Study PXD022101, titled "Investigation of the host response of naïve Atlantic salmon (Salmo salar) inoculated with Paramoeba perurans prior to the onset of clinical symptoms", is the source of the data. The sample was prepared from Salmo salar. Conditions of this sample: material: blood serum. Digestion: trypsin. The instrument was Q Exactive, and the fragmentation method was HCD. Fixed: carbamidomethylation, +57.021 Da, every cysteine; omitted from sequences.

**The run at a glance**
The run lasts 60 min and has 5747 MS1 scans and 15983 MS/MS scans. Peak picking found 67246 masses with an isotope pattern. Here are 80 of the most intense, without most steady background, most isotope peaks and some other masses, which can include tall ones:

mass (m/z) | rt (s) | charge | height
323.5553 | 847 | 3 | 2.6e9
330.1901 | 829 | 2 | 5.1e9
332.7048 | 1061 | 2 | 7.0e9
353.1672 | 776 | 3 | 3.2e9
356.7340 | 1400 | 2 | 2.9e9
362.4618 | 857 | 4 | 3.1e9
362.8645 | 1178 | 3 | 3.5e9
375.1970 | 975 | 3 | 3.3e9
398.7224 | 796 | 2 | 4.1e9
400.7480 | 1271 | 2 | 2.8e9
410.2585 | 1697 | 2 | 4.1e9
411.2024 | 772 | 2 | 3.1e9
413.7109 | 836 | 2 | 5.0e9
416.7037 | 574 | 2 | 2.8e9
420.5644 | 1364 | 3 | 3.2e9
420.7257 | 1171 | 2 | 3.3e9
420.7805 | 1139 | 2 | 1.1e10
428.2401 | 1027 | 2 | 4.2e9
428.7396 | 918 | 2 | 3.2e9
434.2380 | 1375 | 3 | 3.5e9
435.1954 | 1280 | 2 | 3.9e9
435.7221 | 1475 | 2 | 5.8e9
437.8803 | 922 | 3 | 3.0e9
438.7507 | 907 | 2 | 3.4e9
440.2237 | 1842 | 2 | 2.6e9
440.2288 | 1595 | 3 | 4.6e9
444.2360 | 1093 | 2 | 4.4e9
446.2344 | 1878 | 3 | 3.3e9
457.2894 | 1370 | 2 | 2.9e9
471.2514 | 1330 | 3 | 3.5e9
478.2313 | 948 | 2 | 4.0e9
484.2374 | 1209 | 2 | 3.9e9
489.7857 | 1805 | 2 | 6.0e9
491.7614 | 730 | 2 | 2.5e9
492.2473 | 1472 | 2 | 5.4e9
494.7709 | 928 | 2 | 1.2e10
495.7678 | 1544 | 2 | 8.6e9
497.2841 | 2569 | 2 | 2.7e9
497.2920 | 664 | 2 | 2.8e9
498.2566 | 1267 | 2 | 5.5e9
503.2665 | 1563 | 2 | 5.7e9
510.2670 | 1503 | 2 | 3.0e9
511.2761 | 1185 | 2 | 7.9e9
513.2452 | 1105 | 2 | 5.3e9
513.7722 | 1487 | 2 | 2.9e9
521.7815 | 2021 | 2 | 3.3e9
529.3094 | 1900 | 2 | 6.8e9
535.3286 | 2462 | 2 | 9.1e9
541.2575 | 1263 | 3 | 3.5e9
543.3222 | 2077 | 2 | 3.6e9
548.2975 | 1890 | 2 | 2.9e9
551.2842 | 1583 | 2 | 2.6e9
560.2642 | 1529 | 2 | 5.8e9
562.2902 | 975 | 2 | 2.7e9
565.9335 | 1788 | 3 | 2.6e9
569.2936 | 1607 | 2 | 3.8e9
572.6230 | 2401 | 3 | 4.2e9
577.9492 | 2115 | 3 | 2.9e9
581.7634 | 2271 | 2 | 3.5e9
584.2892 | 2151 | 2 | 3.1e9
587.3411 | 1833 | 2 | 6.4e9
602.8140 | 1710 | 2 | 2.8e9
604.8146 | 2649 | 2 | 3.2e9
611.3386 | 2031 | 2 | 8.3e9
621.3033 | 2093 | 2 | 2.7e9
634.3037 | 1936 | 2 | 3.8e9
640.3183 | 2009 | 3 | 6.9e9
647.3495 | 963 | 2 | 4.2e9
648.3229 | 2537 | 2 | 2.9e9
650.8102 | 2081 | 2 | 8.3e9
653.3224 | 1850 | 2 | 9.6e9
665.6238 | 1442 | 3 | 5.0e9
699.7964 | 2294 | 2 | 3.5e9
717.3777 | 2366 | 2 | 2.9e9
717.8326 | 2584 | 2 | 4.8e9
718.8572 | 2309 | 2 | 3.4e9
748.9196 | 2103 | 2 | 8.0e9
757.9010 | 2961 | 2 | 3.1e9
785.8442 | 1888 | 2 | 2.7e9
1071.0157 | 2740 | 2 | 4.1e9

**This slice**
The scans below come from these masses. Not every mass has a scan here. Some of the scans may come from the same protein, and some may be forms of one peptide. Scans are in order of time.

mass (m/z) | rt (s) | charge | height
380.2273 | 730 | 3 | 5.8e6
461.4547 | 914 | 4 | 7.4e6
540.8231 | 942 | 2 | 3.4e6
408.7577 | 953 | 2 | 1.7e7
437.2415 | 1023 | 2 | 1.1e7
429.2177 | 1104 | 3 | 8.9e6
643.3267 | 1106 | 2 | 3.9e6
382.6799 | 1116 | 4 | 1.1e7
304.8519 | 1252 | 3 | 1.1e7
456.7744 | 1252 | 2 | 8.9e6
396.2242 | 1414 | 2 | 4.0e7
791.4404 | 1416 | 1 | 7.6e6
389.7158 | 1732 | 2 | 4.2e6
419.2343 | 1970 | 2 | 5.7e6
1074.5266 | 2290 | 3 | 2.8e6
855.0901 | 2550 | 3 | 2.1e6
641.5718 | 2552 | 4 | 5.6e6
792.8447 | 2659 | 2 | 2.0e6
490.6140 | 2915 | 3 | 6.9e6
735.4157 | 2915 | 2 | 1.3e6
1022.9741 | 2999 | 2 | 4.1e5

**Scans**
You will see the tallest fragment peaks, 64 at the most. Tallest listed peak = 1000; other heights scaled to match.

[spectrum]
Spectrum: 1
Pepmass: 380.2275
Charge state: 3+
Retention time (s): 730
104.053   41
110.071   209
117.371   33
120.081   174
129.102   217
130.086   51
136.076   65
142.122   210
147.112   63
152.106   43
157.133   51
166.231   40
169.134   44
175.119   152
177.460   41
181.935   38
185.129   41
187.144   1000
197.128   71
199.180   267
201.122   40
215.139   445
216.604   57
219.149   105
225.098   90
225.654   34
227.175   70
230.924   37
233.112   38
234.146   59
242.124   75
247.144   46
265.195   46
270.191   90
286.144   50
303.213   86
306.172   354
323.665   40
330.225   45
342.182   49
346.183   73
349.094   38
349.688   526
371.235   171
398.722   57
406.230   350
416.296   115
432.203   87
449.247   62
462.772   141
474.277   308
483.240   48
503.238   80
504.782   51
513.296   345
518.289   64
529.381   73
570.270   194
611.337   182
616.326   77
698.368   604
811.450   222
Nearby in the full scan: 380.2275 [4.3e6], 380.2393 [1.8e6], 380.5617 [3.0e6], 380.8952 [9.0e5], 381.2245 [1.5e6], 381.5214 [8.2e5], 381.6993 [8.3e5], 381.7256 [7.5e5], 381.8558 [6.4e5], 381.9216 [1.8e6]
Candidate: ITLISHGNRK
Chance of being right: 0.99
Protein: Uncharacterized protein (LOC106570873, A0ABM3CXL7)
Fragment annotation:
a2	187.14
y6	698.37
y6++	349.69
b2	215.14
y5++	306.17
y7++	406.23
y9++	513.30
y4	474.28
LI-CO internal	199.18
y7	811.45
y1-H2O	129.10
immonium H	110.07
y5	611.34
y8++	462.77
SH internal	225.10
y2	303.21
b2-H2O	197.13
LI internal	227.18
y1	147.11
y9-NH3++	504.78
y1-NH3	130.09
IS internal	201.12

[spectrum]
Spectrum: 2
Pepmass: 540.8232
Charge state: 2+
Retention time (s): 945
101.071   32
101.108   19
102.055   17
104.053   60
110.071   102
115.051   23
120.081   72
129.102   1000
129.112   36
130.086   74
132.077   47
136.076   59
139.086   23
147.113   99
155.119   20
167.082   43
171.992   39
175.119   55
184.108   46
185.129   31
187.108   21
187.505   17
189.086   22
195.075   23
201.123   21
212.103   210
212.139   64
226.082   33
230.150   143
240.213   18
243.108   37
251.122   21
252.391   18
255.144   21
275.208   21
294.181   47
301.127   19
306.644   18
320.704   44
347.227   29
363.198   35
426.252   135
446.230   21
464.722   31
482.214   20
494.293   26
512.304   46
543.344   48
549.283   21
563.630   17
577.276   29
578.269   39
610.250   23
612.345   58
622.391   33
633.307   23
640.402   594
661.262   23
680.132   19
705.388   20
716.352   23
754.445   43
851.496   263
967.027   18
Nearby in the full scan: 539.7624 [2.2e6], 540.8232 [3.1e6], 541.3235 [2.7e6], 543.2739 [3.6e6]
Candidate: TKPNPPVSLK
Chance of being right: 0.99
Protein: Uncharacterized protein (LOC106570873, A0ABM3CXL7)
Fragment annotation:
y1-H2O	129.10
y6	640.40
y8	851.50
b2	230.15
y8++	426.25
y1	147.11
y1-NH3	130.09
b2-H2O	212.14
y5	543.34
PPV internal	294.18
y6++	320.70
y7	754.45
y6-H2O	622.39
y3	347.23
PPVSL internal	494.29
immonium K	101.11

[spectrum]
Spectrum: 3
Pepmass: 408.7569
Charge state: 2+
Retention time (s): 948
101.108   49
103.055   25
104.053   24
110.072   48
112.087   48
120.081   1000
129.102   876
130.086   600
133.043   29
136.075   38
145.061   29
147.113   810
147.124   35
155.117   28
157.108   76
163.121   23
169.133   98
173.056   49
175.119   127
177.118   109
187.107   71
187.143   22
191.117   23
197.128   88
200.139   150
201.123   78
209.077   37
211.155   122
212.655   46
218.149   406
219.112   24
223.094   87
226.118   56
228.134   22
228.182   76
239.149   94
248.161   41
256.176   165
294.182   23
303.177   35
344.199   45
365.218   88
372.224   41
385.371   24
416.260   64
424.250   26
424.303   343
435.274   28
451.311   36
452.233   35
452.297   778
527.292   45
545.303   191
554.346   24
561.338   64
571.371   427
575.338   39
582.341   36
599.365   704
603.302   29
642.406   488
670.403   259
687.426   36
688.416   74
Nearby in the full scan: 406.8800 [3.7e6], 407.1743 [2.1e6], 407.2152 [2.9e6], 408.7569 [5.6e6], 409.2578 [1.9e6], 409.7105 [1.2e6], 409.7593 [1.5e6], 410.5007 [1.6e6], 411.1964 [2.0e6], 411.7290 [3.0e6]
Candidate: RVPVFAK
Chance of being right: 0.95
Protein: Uncharacterized protein (LOC106570873, A0ABM3CXL7)
Fragment annotation:
immonium F	120.08
y1-H2O	129.10
y1	147.11
b4	452.30
b5	599.37
y1-NH3	130.09
a6	642.41
a5	571.37
y2	218.15
a4	424.30
b6	670.40
b2	256.18
y2-H2O	200.14
VP-CO internal	169.13
b2-NH3	239.15
y3	365.22
VP internal	197.13
y2-NH3	201.12
a2	228.18
y5	561.34
immonium K	101.11
immonium R-NH3	112.09
PVF internal	344.20
b5-NH3	582.34
b4-NH3	435.27
FA internal	219.11
FA-CO internal	191.12

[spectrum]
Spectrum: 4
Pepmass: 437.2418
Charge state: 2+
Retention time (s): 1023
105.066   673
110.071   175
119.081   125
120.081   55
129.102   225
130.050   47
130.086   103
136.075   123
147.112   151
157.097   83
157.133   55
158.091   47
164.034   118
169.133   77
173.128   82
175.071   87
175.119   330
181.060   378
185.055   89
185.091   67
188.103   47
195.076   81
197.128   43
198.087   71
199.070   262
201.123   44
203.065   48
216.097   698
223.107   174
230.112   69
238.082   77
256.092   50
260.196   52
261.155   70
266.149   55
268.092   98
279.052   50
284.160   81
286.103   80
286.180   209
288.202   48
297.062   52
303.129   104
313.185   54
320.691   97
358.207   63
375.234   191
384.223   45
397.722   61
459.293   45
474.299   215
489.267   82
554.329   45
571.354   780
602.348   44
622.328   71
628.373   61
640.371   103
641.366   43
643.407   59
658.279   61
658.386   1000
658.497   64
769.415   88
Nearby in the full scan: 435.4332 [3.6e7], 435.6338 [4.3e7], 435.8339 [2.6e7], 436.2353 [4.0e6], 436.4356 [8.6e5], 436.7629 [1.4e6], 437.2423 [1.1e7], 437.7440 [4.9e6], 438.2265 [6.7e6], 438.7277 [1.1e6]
Candidate: SQSPVSLR
Chance of being right: 0.99
Protein: Uncharacterized protein (LOC106570873, A0ABM3CXL7)
Fragment annotation:
y6	658.39
y5	571.35
b2	216.10
y1	175.12
b2-NH3	199.07
y4	474.30
y5++	286.18
y3	375.23
b3	303.13
y6-H2O	640.37
y6-H2O++	320.69
y7-NH3	769.42
SP-CO internal	157.10
SL-CO internal	173.13
SPV internal	284.16
b3-NH3	286.10
PV-CO internal	169.13
b2-H2O	198.09
SP internal	185.09
y3-NH3	358.21
SPV-H2O internal	266.15
y2	288.20
y1-NH3	158.09
a2	188.10
y5-NH3	554.33
SL internal	201.12
PV internal	197.13
y6-NH3	641.37

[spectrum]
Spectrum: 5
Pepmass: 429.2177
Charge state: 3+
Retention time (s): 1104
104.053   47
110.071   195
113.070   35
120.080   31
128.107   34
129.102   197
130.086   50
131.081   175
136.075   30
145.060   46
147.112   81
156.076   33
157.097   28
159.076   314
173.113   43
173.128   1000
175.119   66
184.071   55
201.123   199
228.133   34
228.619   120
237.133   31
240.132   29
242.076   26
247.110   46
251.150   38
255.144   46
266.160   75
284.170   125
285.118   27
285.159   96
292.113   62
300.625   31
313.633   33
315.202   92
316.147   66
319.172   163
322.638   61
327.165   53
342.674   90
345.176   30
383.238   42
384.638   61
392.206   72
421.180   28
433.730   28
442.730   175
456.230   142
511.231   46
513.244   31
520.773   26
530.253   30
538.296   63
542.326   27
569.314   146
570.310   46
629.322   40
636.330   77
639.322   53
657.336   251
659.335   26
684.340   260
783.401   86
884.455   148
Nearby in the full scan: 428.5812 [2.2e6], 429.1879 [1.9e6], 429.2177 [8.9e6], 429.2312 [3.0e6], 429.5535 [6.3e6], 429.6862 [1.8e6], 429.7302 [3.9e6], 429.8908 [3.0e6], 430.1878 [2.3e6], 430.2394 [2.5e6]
Candidate: TGSGVTVDLHSGR
Chance of being right: 0.90
Protein: Uncharacterized protein (LOC106570873, A0ABM3CXL7)
Fragment annotation:
b2	159.08
y6	684.34
immonium H	110.07
y8++	442.73
a2	131.08
y3	319.17
y8	884.46
y5	569.31
y4	456.23
y4++	228.62
y5++	285.16
y6++	342.67
y7	783.40
y7++	392.21
TVD internal	316.15
y1	175.12
SGVT internal	345.18
y8-H2O++	433.73
b4-H2O	285.12
y10++	520.77

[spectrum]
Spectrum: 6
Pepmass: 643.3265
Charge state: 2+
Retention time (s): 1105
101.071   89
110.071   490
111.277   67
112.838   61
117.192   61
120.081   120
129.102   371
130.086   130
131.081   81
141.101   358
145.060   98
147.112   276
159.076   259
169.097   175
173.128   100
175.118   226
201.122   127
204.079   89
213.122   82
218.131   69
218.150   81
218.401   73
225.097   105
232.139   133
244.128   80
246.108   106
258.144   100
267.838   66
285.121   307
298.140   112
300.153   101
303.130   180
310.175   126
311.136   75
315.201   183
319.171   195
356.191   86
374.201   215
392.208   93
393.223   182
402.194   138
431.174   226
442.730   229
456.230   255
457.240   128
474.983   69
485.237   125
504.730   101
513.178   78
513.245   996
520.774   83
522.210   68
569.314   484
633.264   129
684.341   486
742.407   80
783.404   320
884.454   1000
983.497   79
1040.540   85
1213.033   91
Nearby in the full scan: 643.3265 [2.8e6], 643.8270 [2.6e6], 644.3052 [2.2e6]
The same neutral mass as scan 5, in a different charge state and at about the same time. Recurring here: scan 5's y4, y5, y6, y7, y7++, y8, y8++ and y10++.
Candidate: TGSGVTVDLHSGR
Chance of being right: 0.99
Protein: Uncharacterized protein (LOC106570873, A0ABM3CXL7)
Fragment annotation:
y8	884.45
immonium H	110.07
y6	684.34
y5	569.31
y7	783.40
b4-H2O	285.12
b2	159.08
y4	456.23
y8++	442.73
y1	175.12
a5	374.20
y3	319.17
b4	303.13
b5	402.19
y2	232.14
VT internal	201.12
b6-H2O	485.24
b3	246.11
HS internal	225.10
VT-CO internal	173.13
GVT internal	258.14
GS internal	145.06
y7++	392.21
y10	1040.54
y10++	520.77
a2	131.08
SGV internal	244.13

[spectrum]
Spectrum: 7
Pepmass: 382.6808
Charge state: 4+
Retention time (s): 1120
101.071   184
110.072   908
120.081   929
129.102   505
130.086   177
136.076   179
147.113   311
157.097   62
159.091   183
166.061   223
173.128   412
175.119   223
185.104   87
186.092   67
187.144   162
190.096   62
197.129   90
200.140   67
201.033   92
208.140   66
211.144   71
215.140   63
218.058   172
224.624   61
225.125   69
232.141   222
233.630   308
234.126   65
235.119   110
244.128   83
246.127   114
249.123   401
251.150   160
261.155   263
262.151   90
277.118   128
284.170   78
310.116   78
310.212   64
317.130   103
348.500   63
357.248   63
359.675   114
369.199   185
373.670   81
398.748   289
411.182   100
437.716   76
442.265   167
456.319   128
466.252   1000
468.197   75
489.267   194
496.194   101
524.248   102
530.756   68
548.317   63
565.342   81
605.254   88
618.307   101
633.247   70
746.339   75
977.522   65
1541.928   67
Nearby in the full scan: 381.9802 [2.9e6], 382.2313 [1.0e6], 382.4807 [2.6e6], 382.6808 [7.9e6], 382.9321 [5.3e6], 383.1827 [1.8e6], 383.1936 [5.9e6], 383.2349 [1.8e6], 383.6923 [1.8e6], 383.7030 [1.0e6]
Candidate: GCIHWGDHVPHGR
Chance of being right: 0.99
Protein: Uncharacterized protein (LOC106570873, A0ABM3CXL7)
Fragment annotation:
y4	466.25
immonium H	110.07
y4++	233.63
y1	175.12
y2	232.14
y3	369.20
immonium W	159.09
b2	218.06
HWGD internal	496.19
CIH internal	411.18
y3++	185.10
GDH internal	310.12
y8++	437.72
b4	468.20
y9++	530.76

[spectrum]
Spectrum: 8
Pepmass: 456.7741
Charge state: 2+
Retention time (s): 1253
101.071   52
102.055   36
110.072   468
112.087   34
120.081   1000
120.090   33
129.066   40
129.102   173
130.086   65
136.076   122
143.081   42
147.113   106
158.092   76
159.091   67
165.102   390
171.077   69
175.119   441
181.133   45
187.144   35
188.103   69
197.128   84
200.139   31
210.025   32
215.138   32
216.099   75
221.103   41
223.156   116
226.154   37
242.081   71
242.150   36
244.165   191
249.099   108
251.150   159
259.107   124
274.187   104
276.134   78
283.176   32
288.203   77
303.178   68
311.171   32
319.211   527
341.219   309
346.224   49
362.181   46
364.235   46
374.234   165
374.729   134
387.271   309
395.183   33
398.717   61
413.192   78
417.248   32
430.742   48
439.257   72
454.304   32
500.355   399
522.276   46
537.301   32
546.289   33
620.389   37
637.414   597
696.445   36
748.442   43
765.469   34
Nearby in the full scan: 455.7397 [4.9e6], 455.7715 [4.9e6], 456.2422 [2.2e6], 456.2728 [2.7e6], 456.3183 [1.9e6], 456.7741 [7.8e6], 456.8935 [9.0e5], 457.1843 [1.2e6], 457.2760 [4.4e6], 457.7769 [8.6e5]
Candidate: FQHLLVR
Chance of being right: 0.99
Protein: Uncharacterized protein (LOC106570873, A0ABM3CXL7)
Fragment annotation:
immonium F	120.08
y5	637.41
y5++	319.21
immonium H	110.07
y1	175.12
y4	500.36
y3	387.27
HL internal	251.15
y6-NH3++	374.73
b2-NH3	259.11
HL-CO internal	223.16
y2	274.19
b3	413.19
b2	276.13
y1-NH3	158.09
immonium Q	101.07
HLL internal	364.24
y6-NH3	748.44
y5-NH3	620.39
immonium R-NH3	112.09
y6	765.47
b3-H2O	395.18

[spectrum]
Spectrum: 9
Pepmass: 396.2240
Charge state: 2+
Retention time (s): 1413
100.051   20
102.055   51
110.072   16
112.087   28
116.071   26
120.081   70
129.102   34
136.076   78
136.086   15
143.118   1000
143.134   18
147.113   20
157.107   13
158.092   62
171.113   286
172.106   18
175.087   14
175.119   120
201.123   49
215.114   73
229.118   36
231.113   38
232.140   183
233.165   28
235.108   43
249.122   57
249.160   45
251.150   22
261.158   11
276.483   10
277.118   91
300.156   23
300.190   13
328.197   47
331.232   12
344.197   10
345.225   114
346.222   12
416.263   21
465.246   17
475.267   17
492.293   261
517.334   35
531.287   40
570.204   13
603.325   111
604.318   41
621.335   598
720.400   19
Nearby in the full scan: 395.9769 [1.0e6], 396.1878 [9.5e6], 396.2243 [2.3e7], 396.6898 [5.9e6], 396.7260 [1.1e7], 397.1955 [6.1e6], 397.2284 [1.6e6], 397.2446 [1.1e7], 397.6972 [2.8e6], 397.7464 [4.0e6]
Candidate: AVEFIGR
Chance of being right: 0.99
Protein: Apolipoprotein B-100 (LOC106571178, A0A1S3M854)
Fragment annotation:
a2	143.12
y5	621.34
b2	171.11
y4	492.29
y2	232.14
y1	175.12
y3	345.23
y5-H2O	603.33
EF internal	277.12
y2-NH3	215.11
immonium F	120.08
y1-NH3	158.09
EF-CO internal	249.12
immonium E	102.06
VE-CO internal	201.12
y3-NH3	328.20
VE internal	229.12
FI-CO internal	233.17
immonium R-NH3	112.09
b3	300.16
y6	720.40
y4-NH3	475.27
y1-H2O	157.11
FI internal	261.16

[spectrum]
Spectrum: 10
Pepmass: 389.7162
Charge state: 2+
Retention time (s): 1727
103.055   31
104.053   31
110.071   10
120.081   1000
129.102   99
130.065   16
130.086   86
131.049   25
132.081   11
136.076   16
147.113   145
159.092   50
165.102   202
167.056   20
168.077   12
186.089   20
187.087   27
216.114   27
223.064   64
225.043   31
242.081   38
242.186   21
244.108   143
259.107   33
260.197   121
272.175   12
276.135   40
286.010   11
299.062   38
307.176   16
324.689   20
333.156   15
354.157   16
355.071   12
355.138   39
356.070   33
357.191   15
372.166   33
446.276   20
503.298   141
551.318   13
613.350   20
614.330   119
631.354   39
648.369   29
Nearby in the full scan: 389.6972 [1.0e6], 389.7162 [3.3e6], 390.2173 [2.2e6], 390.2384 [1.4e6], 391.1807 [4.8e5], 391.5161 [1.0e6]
Candidate: FGAGGKGGK
Chance of being right: 0.90
Protein: Charged multivesicular body protein 4b (LOC106582625, A0A1S3P1B9)
Fragment annotation:
immonium F	120.08
y1	147.11
y6	503.30
y8-NH3	614.33
y1-H2O	129.10
y1-NH3	130.09
b3	276.14
y8	631.35
b5-H2O	372.17
b2-H2O	187.09
y5	446.28
GAG internal	186.09
b4	333.16

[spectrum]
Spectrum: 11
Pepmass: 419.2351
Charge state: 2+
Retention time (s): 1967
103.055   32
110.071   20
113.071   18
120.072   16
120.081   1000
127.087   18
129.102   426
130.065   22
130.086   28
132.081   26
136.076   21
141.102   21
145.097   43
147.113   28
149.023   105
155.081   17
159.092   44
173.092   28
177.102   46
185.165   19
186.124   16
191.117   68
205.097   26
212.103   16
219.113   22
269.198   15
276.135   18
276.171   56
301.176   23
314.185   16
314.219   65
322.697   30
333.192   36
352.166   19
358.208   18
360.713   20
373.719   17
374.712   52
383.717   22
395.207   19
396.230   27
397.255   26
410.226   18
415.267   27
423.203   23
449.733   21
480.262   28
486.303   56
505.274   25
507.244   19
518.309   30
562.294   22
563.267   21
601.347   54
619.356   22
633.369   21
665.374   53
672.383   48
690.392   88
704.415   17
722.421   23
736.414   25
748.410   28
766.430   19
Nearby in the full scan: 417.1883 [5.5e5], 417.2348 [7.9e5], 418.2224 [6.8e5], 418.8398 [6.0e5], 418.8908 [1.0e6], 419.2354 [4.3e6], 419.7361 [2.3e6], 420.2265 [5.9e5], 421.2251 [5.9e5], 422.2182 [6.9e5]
Candidate: KFGFGGPK
Chance of being right: 0.15
Other contenders: FKGFGGPK 0.10; something unlisted 0.75
Protein: LOW QUALITY PROTEIN: neuroblast differentiation-associated protein AHNAK (ahnak, A0ABM3FA94), if the peptide is right
Fragment annotation, assuming the first:
immonium F	120.08
y1-H2O	129.10
b2	276.17
b3	333.19
y1	147.11
b4	480.26
y1-NH3	130.09
y5	505.27
y6	562.29
FGF internal	352.17
y4	358.21
p-H2O++	410.23
GGP internal	212.10

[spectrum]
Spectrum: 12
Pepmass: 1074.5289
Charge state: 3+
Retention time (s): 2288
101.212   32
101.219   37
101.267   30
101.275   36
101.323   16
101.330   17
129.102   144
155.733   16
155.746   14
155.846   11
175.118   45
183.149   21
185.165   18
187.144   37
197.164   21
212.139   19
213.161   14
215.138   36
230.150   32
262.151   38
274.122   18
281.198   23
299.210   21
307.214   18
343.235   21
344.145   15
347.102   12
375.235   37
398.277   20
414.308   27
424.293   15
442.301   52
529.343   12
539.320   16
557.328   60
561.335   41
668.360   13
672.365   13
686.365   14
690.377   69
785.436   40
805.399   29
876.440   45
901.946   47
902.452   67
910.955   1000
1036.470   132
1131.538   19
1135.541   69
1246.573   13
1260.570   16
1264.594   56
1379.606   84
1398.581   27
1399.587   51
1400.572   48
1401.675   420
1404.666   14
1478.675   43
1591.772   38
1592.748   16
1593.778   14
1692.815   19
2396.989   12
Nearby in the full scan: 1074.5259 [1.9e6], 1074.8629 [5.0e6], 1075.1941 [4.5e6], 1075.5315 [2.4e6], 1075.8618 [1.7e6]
Candidate: unknown

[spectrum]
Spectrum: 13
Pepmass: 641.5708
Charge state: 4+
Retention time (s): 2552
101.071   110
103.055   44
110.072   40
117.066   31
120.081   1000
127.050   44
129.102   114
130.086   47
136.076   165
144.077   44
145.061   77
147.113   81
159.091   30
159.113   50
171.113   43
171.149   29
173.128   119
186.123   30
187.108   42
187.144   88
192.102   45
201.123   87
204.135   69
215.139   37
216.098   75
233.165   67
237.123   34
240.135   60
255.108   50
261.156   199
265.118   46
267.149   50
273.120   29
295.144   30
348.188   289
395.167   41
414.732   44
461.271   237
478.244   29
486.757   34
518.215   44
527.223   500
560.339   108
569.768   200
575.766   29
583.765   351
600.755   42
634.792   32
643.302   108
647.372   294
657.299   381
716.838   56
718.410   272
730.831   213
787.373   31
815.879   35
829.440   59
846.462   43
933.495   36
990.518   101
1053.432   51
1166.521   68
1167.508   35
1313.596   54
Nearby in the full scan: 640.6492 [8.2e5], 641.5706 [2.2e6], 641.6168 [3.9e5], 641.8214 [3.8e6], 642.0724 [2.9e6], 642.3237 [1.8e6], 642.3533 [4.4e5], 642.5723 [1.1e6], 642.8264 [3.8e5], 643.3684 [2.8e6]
Candidate: YTIHGHGGDDIFFLGSQASVLSGGK
Chance of being right: 0.99
Protein: Uncharacterized protein (LOC106570873, A0ABM3CXL7)
Fragment annotation:
immonium F	120.08
b10++	527.22
b12++	657.30
b11++	583.77
y7	647.37
y4	348.19
y8	718.41
y5	461.27
b13++	730.83
y3	261.16
immonium Y	136.08
LS-CO internal	173.13
y1-H2O	129.10
immonium Q	101.07
y6	560.34
y11	990.52
TI-CO internal	187.14
LS internal	201.12
y1	147.11
GS internal	145.06
SQ internal	216.10
y2	204.14
b11	1166.52
y9-NH3	829.44
b12	1313.60
b10	1053.43
FF-CO internal	267.15
GSQ-H2O internal	255.11
y1-NH3	130.09
b2	265.12
GS-H2O internal	127.05
y9-H2O++	414.73
b10-H2O++	518.22
y9	846.46
LG internal	171.11
y2-NH3	187.11
immonium H	110.07
TI internal	215.14
y10	933.50
b15++	815.88
b6+++	237.12
y11-H2O++	486.76
GS-CO internal	117.07
b14++	787.37
FF internal	295.14
y2-H2O	186.12
GSQ internal	273.12

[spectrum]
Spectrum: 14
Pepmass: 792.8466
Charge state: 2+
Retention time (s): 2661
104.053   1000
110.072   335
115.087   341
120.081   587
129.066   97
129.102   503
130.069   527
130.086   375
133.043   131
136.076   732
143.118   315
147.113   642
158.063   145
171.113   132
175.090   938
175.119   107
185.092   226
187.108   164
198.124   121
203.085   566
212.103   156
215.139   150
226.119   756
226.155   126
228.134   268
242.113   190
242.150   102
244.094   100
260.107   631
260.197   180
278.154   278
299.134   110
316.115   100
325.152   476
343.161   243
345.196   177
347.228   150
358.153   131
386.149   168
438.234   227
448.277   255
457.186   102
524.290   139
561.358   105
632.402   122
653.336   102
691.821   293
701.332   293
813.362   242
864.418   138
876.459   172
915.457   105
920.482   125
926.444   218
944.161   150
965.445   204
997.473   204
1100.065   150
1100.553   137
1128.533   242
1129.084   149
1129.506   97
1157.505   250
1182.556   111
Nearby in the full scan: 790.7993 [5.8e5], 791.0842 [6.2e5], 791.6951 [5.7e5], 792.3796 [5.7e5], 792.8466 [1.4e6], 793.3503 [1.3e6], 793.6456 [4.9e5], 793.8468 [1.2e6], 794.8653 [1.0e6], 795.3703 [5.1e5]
Candidate: DSPQCAICEFVMK
Chance of being right: 0.99
Protein: a variant or close relative of Prosaposin isoform X1 (psap, A0ABM3DHH9)
Fragment annotation:
immonium M	104.05
y1	147.11
immonium F	120.08
y1-H2O	129.10
y1-NH3	130.09
y11++	691.82
y2	278.15
y9	1157.51
y6	813.36
y7	926.44
y8	997.47
PQC internal	386.15
y4	524.29
immonium C(cam)	133.04
PQCA internal	457.19
y5	653.34

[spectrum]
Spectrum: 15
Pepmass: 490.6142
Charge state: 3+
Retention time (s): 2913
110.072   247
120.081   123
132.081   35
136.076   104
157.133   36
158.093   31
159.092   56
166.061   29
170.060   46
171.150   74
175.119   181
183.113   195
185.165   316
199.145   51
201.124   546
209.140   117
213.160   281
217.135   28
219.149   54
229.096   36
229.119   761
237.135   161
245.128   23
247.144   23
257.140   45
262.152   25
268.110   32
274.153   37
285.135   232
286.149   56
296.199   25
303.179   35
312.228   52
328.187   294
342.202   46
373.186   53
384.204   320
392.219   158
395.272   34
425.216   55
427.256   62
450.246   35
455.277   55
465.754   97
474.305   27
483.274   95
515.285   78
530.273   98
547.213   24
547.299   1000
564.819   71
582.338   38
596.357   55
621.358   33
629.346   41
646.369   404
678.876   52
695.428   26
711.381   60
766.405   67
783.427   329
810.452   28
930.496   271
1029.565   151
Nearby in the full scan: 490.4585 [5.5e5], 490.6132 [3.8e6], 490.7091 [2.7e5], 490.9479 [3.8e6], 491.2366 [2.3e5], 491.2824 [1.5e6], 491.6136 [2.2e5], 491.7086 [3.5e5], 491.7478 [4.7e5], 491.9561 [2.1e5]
Candidate: IDLVVFHVPFQR
Chance of being right: 0.99
Protein: Uncharacterized protein (LOC106570873, A0ABM3CXL7)
Fragment annotation:
y4	547.30
b2	229.12
a2	201.12
y5	646.37
y6	783.43
VFH internal	384.20
LV-CO internal	185.17
DLV internal	328.19
LV internal	213.16
y7	930.50
immonium H	110.07
FH internal	285.14
y1	175.12
HV internal	237.14
y6++	392.22
y8	1029.57
immonium F	120.08
HV-CO internal	209.14
y4-NH3	530.27
y7++	465.75
VVFH internal	483.27
y8++	515.29
VV-CO internal	171.15
y9++	564.82
y6-NH3	766.41
DLVV internal	427.26
y2-NH3	286.15
VF-CO internal	219.15
PFQ internal	373.19
LVV internal	312.23
y11++	678.88
VV internal	199.15
b3	342.20
FH-CO internal	257.14
y5-NH3	629.35
y4++	274.15
y2	303.18
y3	450.25
y10++	621.36
y1-NH3	158.09
PF-CO internal	217.14
PF internal	245.13
VF internal	247.14

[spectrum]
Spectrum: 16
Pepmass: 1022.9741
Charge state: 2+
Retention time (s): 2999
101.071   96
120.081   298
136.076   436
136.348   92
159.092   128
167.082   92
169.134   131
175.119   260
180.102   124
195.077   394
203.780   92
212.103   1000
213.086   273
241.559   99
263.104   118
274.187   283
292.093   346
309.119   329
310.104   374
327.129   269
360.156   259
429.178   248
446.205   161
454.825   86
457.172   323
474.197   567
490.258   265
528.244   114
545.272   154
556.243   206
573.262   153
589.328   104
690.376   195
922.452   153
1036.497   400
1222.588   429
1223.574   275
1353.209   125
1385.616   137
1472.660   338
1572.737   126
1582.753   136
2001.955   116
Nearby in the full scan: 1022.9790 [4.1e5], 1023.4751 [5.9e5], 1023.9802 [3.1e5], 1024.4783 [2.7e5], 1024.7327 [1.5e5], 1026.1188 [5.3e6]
Candidate: NPDFVSYWNTMTVSEVR
Chance of being right: 0.99
Protein: Uncharacterized protein (LOC106570873, A0ABM3CXL7)
Fragment annotation:
b2	212.10
b4	474.20
immonium Y	136.08
y10	1222.59
y9	1036.50
b2-NH3	195.08
b3-NH3	310.10
y12	1472.66
b3-H2O	309.12
b4-NH3	457.17
immonium F	120.08
y2	274.19
PD internal	213.09
b3	327.13
y4	490.26
y1	175.12
PDF internal	360.16
b5-NH3	556.24
y6	690.38
a4	446.21
a5	545.27
b5	573.26
y8	922.45
immonium W	159.09
y5	589.33

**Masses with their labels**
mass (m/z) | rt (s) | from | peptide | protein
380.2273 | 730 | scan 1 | ITLISHGNRK | Uncharacterized protein (A0ABM3CXL7)
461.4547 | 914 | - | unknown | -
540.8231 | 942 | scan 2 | TKPNPPVSLK | Uncharacterized protein (A0ABM3CXL7)
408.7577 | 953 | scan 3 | RVPVFAK | Uncharacterized protein (A0ABM3CXL7)
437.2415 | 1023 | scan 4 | SQSPVSLR | Uncharacterized protein (A0ABM3CXL7)
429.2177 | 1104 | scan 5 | TGSGVTVDLHSGR | Uncharacterized protein (A0ABM3CXL7)
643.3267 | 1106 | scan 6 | TGSGVTVDLHSGR | Uncharacterized protein (A0ABM3CXL7)
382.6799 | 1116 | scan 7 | GCIHWGDHVPHGR | Uncharacterized protein (A0ABM3CXL7)
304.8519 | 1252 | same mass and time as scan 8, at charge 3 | FQHLLVR | Uncharacterized protein (A0ABM3CXL7)
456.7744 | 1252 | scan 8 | FQHLLVR | Uncharacterized protein (A0ABM3CXL7)
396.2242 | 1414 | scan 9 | AVEFIGR | Apolipoprotein B-100 (A0A1S3M854)
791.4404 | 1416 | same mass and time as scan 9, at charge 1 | AVEFIGR | Apolipoprotein B-100 (A0A1S3M854)
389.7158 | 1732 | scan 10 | FGAGGKGGK | Charged multivesicular body protein 4b (A0A1S3P1B9)
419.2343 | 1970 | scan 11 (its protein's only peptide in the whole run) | KFGFGGPK (only a guess) | ahnak, if the peptide is right (rests on one peptide)
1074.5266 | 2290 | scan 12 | unknown | -
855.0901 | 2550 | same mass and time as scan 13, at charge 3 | YTIHGHGGDDIFFLGSQASVLSGGK | Uncharacterized protein (A0ABM3CXL7)
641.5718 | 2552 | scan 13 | YTIHGHGGDDIFFLGSQASVLSGGK | Uncharacterized protein (A0ABM3CXL7)
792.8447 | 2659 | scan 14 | DSPQCAICEFVMK | a variant or close relative of psap
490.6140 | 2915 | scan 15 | IDLVVFHVPFQR | Uncharacterized protein (A0ABM3CXL7)
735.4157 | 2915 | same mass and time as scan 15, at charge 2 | IDLVVFHVPFQR | Uncharacterized protein (A0ABM3CXL7)
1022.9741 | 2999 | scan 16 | NPDFVSYWNTMTVSEVR | Uncharacterized protein (A0ABM3CXL7)

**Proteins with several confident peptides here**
- Scans 1, 2, 3, 4, 5, 6, 7, 8, 13, 15 and 16: 10 peptides of Uncharacterized protein (LOC106570873, A0ABM3CXL7). These scans cover residues 112-121, 794-818, 929-936, 1003-1014, 1368-1374, 1521-1533, 1794-1803, 1950-1962, 2347-2363 and 2479-2485 of its 2626 residues.